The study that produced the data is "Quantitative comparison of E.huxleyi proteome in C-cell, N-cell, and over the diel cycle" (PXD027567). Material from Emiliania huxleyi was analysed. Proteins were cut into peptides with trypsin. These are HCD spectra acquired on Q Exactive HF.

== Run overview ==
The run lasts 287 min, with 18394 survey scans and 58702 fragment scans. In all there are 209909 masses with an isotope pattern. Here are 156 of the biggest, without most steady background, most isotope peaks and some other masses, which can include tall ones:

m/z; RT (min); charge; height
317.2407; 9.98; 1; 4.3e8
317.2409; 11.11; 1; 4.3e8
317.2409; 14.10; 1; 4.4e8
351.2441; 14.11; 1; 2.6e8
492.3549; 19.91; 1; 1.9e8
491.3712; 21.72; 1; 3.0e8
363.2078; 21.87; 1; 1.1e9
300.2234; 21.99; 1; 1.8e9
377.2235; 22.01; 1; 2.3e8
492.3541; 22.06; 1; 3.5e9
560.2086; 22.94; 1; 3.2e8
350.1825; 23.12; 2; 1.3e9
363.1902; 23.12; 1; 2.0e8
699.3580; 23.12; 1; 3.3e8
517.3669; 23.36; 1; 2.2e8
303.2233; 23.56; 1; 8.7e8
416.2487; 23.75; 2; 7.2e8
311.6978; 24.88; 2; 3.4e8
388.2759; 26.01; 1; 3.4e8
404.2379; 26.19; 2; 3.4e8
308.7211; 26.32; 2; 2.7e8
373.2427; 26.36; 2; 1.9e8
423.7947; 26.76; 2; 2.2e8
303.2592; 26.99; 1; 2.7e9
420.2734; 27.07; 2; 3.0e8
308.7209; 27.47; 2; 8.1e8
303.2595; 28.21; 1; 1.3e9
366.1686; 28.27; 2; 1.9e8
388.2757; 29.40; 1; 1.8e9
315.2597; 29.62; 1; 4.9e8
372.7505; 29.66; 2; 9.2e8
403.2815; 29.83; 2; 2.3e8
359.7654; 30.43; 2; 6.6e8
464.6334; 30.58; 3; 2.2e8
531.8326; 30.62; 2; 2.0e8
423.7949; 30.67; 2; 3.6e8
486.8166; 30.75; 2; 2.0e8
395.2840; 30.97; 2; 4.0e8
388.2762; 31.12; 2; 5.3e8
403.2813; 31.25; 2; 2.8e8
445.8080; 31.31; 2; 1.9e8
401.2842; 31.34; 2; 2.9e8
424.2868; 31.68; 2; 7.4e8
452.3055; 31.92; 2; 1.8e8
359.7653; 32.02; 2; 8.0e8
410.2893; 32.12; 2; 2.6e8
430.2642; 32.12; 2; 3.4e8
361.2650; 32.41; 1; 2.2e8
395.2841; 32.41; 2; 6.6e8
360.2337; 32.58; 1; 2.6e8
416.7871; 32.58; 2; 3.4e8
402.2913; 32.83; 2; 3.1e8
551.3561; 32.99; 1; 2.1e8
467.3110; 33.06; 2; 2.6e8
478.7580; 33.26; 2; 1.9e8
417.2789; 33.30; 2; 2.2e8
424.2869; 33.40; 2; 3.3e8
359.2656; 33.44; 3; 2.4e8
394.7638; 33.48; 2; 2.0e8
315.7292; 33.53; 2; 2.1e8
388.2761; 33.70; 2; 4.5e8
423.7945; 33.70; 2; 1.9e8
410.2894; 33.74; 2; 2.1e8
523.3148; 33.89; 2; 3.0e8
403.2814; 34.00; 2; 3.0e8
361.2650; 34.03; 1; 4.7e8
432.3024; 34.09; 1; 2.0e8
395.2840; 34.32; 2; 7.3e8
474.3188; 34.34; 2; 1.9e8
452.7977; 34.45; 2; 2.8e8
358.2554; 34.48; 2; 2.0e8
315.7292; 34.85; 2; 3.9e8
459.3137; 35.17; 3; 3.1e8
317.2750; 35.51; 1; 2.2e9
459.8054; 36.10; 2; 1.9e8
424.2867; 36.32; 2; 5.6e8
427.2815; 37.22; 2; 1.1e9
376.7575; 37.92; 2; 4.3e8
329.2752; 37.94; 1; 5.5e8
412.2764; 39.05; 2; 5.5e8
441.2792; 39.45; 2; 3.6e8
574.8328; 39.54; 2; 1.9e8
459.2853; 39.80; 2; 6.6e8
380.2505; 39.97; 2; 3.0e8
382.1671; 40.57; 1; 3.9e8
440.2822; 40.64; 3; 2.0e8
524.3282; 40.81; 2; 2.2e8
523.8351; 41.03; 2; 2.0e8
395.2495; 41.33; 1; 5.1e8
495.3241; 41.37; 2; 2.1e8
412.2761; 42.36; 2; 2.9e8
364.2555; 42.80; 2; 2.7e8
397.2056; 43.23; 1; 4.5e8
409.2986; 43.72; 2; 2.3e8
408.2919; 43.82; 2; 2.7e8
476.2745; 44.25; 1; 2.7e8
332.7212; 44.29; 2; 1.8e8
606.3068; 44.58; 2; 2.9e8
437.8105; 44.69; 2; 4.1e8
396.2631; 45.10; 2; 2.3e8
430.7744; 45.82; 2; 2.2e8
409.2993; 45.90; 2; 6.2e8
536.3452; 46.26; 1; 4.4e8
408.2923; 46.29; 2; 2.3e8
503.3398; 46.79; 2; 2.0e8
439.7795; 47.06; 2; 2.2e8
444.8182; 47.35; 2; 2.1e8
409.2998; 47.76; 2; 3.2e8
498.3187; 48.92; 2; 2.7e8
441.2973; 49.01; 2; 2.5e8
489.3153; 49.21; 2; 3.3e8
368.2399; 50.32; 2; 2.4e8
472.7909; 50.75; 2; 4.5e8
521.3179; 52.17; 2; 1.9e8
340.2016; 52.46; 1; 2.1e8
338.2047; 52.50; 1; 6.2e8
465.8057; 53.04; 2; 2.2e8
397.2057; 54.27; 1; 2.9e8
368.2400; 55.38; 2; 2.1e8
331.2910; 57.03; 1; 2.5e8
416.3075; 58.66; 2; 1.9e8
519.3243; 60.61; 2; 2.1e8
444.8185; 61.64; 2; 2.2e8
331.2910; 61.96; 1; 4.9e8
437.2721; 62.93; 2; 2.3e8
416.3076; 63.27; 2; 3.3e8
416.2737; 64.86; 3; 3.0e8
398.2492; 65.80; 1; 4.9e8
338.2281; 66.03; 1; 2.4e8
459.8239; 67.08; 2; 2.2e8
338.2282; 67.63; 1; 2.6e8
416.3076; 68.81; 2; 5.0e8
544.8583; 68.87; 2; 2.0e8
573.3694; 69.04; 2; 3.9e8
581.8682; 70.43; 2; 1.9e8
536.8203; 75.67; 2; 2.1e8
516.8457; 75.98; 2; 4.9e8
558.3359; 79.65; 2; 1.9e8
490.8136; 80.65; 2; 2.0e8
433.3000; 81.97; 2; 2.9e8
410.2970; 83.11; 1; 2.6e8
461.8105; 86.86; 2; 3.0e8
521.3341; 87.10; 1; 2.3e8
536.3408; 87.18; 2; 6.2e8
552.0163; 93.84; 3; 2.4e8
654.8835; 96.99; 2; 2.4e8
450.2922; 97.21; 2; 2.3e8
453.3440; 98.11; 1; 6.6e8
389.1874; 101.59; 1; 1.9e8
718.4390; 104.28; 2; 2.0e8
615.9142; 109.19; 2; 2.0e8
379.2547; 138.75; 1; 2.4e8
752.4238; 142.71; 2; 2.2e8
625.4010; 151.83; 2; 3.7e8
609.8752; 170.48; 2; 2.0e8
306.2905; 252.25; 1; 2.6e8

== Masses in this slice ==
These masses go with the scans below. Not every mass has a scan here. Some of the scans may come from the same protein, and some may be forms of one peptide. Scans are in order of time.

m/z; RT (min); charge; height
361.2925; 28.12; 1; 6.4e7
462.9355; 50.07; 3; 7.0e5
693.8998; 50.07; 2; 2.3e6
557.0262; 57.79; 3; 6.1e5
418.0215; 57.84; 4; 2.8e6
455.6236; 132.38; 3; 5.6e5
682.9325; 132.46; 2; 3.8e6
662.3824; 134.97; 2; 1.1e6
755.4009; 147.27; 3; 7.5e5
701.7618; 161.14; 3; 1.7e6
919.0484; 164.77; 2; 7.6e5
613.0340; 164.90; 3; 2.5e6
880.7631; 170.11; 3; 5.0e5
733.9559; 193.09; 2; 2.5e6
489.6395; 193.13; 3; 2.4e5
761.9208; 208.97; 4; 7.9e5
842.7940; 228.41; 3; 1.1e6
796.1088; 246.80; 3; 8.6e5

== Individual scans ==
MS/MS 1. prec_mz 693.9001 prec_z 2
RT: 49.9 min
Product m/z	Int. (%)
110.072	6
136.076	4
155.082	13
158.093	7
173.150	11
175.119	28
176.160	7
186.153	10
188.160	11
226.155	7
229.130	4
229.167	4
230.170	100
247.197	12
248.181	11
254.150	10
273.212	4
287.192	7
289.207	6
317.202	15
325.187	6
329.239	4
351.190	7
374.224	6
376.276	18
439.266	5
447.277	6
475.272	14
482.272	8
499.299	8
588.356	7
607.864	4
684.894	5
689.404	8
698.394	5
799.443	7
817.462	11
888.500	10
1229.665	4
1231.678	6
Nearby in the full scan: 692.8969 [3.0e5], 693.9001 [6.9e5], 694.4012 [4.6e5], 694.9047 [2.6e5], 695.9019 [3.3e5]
ID: (tmt)-SGTITAGAPGVAR
P(correct): 0.99
Next best: none close
Annotation: 230.170: intact tag; 175.119: y1; 317.202: b1; 475.272: b3; 817.462: b7; 888.500: b8; 254.150: internal-PGV; 689.404: b5; 482.272: y5-NH3; 499.299: y5; 158.093: y1-NH3; 588.356: b4; 799.443: y9; 289.207: a1; 447.277: a3; 325.187: internal-APGV; 374.224: b2; 698.394: y8; 684.894: prec-H2O 2+; 229.130: y2-NH3

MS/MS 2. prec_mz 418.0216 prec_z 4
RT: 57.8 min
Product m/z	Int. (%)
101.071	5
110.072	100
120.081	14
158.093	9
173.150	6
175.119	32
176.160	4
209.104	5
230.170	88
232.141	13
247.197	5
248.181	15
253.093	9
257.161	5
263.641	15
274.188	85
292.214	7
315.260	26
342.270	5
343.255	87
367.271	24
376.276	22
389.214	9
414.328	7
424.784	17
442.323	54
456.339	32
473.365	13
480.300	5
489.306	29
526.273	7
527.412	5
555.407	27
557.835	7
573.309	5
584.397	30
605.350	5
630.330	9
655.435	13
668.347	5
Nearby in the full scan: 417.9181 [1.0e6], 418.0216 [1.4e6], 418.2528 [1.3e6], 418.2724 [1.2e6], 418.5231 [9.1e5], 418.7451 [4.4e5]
ID: (tmt)-IVLHEDK(tmt)K(tmt)
P(correct): 0.99
Next best: none close
Annotation: 110.072: imm. H; 230.170: intact tag; 343.255: b1; 442.323: b2; 489.306: y4 2+; 555.407: b3; 315.260: a1; 367.271: y2 2+; 376.276: y1; 424.784: y3 2+; 414.328: a2; 557.835: y5 2+; 480.300: y4-H2O 2+; 527.412: a3

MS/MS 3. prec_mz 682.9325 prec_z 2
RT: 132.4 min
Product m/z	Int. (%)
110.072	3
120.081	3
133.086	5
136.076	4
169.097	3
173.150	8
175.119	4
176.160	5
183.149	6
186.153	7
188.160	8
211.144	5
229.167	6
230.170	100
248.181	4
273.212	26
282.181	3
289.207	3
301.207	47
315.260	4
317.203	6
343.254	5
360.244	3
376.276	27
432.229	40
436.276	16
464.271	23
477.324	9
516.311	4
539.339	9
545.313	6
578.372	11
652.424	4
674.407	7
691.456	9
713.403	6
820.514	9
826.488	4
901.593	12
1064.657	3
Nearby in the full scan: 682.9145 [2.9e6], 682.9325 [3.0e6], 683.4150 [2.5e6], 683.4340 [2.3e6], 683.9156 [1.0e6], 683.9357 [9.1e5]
ID: (tmt)-AYPLLTTK(tmt)
P(correct): 0.99
Next best: none close
Annotation: 230.170: intact tag; 301.207: b1; 376.276: y1; 273.212: a1; 464.271: b2; 436.276: a2; 901.593: y6; 578.372: y3; 477.324: y2; 691.456: y4; 674.407: b4; 183.149: internal-PL-CO; 211.144: internal-PL; 136.076: imm. Y; 1064.657: y7

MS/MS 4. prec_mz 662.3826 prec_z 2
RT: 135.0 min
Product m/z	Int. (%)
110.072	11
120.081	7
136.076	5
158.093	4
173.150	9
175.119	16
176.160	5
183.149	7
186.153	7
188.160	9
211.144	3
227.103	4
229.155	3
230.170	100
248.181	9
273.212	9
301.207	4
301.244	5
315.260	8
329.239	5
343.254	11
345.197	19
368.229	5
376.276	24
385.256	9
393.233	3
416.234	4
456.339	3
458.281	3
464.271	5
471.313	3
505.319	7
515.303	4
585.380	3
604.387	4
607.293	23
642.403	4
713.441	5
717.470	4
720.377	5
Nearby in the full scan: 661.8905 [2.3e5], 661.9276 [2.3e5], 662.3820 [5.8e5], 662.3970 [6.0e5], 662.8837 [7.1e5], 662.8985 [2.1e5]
ID: (tmt)-DFDIVEK(tmt)
P(correct): 0.98
Next best: none close
Annotation: 230.170: intact tag; 376.276: y1; 607.293: b3; 345.197: b1; 505.319: y2; 120.081: imm. F; 464.271: a2; 720.377: b4; 604.387: y3; 717.470: y4

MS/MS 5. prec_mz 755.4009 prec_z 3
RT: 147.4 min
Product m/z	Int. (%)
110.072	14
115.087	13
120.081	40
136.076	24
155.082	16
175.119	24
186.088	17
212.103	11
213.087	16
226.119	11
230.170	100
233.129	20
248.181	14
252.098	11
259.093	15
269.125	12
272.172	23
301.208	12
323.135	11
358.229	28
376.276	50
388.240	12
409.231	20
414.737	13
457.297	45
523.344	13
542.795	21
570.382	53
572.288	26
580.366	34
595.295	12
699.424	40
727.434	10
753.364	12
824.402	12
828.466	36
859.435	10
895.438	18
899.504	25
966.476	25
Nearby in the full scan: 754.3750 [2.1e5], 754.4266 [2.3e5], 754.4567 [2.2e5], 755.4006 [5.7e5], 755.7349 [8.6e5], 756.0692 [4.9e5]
ID: (tmt)-QVIEEANATIAAASAGEHPR
P(correct): 0.99
Next best: none close
Annotation: 230.170: intact tag; 570.382: b3; 457.297: b2; 699.424: b4; 828.466: b5; 358.229: b1; 899.504: b6; 966.476: y10; 175.119: y1; 272.172: y2; 409.231: y3; 895.438: y9; 186.088: internal-AN; 259.093: internal-EE; 110.072: imm. H; 753.364: y7; 824.402: y8; 595.295: y5

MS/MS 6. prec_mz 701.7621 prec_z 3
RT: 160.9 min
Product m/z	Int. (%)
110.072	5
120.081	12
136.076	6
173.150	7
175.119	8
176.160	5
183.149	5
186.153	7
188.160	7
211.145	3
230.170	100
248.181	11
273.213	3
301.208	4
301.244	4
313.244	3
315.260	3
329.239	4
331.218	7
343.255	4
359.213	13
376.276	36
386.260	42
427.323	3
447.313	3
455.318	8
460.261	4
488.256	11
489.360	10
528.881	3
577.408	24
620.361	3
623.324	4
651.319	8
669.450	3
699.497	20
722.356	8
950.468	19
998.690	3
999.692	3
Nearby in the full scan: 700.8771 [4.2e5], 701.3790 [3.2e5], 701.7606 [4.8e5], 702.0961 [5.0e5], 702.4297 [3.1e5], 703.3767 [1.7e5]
ID: (tmt)-EEYALDPK(tmt)PLLK(tmt)
P(correct): 0.99
Next best: none close
Annotation: 230.170: intact tag; 376.276: y1; 577.408: y6 2+; 699.497: y4; 950.468: b6; 359.213: b1; 488.256: b2; 489.360: y2; 722.356: b4; 651.319: b3; 331.218: a1; 136.076: imm. Y; 460.261: a2; 623.324: a3; 528.881: y5 2+

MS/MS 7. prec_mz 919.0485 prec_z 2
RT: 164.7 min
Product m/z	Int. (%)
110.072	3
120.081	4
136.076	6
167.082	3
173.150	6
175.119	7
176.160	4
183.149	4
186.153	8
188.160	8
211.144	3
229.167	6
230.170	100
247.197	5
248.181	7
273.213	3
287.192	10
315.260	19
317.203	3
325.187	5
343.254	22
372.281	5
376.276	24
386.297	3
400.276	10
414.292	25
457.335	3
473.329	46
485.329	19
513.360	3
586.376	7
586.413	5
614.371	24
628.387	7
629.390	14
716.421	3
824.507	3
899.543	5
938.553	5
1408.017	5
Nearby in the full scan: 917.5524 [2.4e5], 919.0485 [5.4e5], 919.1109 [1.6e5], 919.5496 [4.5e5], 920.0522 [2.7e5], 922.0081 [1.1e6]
ID: (tmt)-IAAEPLNPSELPK(tmt)
P(correct): 0.99
Next best: none close
Annotation: 230.170: intact tag; 473.329: y2; 414.292: b2; 614.371: b4; 376.276: y1; 343.254: b1; 485.329: b3; 315.260: a1; 586.376: a4; 325.187: internal-PLN; 899.543: y6; 586.413: y3; 938.553: b7; 183.149: internal-PL-CO; 824.507: b6; 386.297: a2; 211.144: internal-PL; 457.335: a3

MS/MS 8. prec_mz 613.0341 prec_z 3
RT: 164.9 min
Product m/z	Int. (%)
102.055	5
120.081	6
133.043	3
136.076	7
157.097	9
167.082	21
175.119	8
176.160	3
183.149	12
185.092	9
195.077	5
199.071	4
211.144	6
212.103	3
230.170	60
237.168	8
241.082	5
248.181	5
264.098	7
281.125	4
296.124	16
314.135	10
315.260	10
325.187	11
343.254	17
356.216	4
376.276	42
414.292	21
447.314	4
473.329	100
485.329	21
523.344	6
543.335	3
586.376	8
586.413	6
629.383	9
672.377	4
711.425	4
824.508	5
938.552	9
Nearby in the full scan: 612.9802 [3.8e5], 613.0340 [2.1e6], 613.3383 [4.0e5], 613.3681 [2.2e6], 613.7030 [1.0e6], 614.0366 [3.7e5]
Same neutral mass as scan 7, in a different charge state and at about the same time. The peaks in common include that scan's b1, b2, b3, b6, b7, y1, y2 and y3.
ID: (tmt)-IAAEPLNPSELPK(tmt)
P(correct): 0.99
Next best: none close
Annotation: 473.329: y2; 230.170: intact tag; 376.276: y1; 414.292: b2; 485.329: b3; 167.082: internal-PS-H2O; 343.254: b1; 296.124: internal-PSE-H2O; 183.149: internal-PL-CO; 325.187: internal-PLN; 315.260: a1; 314.135: internal-PSE; 157.097: internal-PS-CO; 185.092: internal-PS; 938.552: b7; 237.168: y2 2+; 586.413: y3; 211.144: internal-PL; 824.508: b6; 102.055: imm. E; 711.425: b5; 212.103: internal-NP

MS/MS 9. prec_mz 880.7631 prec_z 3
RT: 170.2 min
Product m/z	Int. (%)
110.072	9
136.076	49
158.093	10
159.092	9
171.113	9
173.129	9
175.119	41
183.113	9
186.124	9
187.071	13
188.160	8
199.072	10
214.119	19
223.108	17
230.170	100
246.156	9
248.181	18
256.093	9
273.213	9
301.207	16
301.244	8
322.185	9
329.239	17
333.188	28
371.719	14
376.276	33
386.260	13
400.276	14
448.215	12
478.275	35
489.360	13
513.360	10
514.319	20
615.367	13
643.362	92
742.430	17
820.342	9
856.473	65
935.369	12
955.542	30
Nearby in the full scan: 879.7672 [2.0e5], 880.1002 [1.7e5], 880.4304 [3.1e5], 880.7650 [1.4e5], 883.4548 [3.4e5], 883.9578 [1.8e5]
ID: (tmt)-VGQEVNVLGESYSLDDQEDSAR with an M+1 precursor
P(correct): 0.99
Next best: none close
Annotation: 230.170: intact tag; 643.362: b4; 856.473: b6; 136.076: imm. Y; 175.119: y1; 955.542: b7; 333.188: y3; 514.319: b3; 214.119: internal-VN; 329.239: b1; 742.430: b5; 187.071: internal-GE; 615.367: a4; 386.260: b2; 935.369: y8; 448.215: y4; 158.093: y1-NH3; 186.124: internal-VN-CO; 820.342: y7; 171.113: internal-LG; 246.156: y2; 301.244: a1

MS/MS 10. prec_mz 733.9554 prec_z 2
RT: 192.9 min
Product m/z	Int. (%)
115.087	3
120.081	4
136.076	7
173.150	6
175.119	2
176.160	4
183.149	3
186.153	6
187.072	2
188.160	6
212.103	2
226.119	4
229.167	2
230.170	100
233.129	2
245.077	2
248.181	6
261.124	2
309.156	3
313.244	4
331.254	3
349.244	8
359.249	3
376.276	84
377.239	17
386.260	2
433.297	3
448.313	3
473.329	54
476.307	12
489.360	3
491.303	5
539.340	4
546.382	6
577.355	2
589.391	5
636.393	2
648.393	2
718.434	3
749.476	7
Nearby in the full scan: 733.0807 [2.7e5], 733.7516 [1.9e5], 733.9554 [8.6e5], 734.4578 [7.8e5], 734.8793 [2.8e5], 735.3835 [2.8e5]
ID: (tmt)-FVLEPLYK(tmt)
P(correct): 0.99
Next best: none close
Annotation: 230.170: intact tag; 376.276: y1; 377.239: b1; 476.307: b2; 349.244: a1; 749.476: y4; 136.076: imm. Y; 589.391: b3; 120.081: imm. F; 539.340: y2; 448.313: a2; 718.434: b4; 359.249: y1-NH3

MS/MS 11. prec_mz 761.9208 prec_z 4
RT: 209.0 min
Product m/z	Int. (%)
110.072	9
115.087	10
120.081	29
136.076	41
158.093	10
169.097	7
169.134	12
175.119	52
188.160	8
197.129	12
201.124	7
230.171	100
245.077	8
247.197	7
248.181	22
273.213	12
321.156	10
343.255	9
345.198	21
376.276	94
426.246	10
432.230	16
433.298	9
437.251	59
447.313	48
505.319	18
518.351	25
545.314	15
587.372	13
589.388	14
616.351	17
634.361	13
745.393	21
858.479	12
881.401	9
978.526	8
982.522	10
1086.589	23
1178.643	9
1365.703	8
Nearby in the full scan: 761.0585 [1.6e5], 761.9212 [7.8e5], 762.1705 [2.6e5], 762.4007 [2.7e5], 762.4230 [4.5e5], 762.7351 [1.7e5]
ID: (tmt)-FLGGSYAGLADAC(cam)VAHLPSPVAAAAAK(tmt) with an M+1 precursor
P(correct): 0.60
Next best: none close
Annotation: 230.171: intact tag; 376.276: y1; 447.313: y2; 136.076: imm. Y; 120.081: imm. F; 518.351: y3; 1086.589: y21-H2O 2+; 589.388: y4; 982.522: b8; 110.072: imm. H

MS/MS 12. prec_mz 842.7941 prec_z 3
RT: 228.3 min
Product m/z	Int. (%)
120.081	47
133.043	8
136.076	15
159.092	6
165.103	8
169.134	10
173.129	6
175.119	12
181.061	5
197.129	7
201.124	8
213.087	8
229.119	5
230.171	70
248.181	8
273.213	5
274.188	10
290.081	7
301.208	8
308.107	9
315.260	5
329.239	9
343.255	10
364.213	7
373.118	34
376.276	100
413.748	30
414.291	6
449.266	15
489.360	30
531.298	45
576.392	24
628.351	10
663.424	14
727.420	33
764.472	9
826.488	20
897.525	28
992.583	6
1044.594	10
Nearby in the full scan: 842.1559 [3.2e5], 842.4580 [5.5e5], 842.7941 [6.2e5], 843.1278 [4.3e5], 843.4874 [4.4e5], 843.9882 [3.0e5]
ID: (tmt)-VSDPVVAFC(cam)ETVVETSSLK(tmt) with an M+1 precursor
P(correct): 0.99
Next best: none close
Annotation: 376.276: y1; 230.171: intact tag; 120.081: imm. F; 531.298: b3; 727.420: b5; 489.360: y2; 897.525: b7; 576.392: y3; 826.488: b6; 663.424: y4; 169.134: internal-PV-CO; 628.351: b4; 1044.594: b8; 329.239: b1; 764.472: y5; 308.107: internal-FC(cam); 213.087: internal-DP; 133.043: imm. C(cam); 201.124: internal-TV; 197.129: internal-PV; 290.081: internal-C(cam)E; 992.583: y7; 173.129: internal-TV-CO; 229.119: internal-VE

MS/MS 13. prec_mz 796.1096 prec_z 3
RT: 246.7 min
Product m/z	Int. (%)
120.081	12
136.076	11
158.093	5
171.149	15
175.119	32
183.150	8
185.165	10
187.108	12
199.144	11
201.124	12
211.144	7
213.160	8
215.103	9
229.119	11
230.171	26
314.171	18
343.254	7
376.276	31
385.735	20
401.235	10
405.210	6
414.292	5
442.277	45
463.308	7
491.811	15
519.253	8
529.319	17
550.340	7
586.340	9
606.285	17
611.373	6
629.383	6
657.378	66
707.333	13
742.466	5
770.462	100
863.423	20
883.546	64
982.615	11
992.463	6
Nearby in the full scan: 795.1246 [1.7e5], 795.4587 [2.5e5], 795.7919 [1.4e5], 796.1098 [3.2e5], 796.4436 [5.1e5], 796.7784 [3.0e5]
ID: (tmt)-LADGALLVVDVVEGVTSNTER
P(correct): 0.99
Next best: none close
Annotation: 770.462: b6; 657.378: b5; 883.546: b7; 175.119: y1; 230.171: intact tag; 863.423: y8; 314.171: internal-VVD; 606.285: y5; 529.319: b3; 171.149: internal-VV-CO; 707.333: y6; 187.108: internal-VD-CO; 201.124: internal-VT; 199.144: internal-VV; 982.615: b8; 229.119: internal-VE; 185.165: internal-LV-CO; 586.340: b4; 215.103: internal-VD; 213.160: internal-LV; 519.253: y4; 343.254: b1; 629.383: a5; 992.463: y9; 405.210: y3; 158.093: y1-NH3; 414.292: b2; 742.466: a6

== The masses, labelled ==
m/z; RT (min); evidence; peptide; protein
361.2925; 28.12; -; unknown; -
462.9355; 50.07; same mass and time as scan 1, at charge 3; (tmt)-SGTITAGAPGVAR; Uncharacterized protein (A0A7S3WMI9)
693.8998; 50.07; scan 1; (tmt)-SGTITAGAPGVAR; Uncharacterized protein (A0A7S3WMI9)
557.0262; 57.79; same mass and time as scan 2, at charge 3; (tmt)-IVLHEDK(tmt)K(tmt); Uncharacterized protein (A0A7S3WMI9)
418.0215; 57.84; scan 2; (tmt)-IVLHEDK(tmt)K(tmt); Uncharacterized protein (A0A7S3WMI9)
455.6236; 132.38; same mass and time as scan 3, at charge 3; (tmt)-AYPLLTTK(tmt); Uncharacterized protein (A0A7S3WMI9)
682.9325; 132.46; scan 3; (tmt)-AYPLLTTK(tmt); Uncharacterized protein (A0A7S3WMI9)
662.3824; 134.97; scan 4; (tmt)-DFDIVEK(tmt); Uncharacterized protein (A0A7S3WMI9)
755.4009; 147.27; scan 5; (tmt)-QVIEEANATIAAASAGEHPR; Uncharacterized protein (A0A7S3WMI9)
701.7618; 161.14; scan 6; (tmt)-EEYALDPK(tmt)PLLK(tmt); Uncharacterized protein (A0A7S3WMI9)
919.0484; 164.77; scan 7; (tmt)-IAAEPLNPSELPK(tmt); Uncharacterized protein (A0A7S3WMI9)
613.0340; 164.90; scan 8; (tmt)-IAAEPLNPSELPK(tmt); Uncharacterized protein (A0A7S3WMI9)
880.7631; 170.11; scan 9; (tmt)-VGQEVNVLGESYSLDDQEDSAR with an M+1 precursor; Uncharacterized protein (A0A7S3WMI9)
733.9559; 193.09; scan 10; (tmt)-FVLEPLYK(tmt); Uncharacterized protein (A0A7S3WMI9)
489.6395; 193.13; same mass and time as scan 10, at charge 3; (tmt)-FVLEPLYK(tmt); Uncharacterized protein (A0A7S3WMI9)
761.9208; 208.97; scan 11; (tmt)-FLGGSYAGLADAC(cam)VAHLPSPVAAAAAK(tmt) with an M+1 precursor (uncertain); Uncharacterized protein (A0A7S3WMI9), if the peptide is right
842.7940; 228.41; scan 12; (tmt)-VSDPVVAFC(cam)ETVVETSSLK(tmt) with an M+1 precursor; Uncharacterized protein (A0A7S3WMI9)
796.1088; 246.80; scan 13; (tmt)-LADGALLVVDVVEGVTSNTER; Uncharacterized protein (A0A7S3WMI9)

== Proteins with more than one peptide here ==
- Scans 1, 2, 3, 4, 5, 6, 7, 8, 9, 10, 12 and 13: 11 peptides of Uncharacterized protein (EHUX00137_LOCUS27535, A0A7S3WMI9). These scans cover residues 342-349, 386-392, 520-540, 579-598, 671-678, 705-716, 803-824, 862-874, 893-905, 916-923 and 958-976 of its 1274 residues. Scan 11 may belong here too.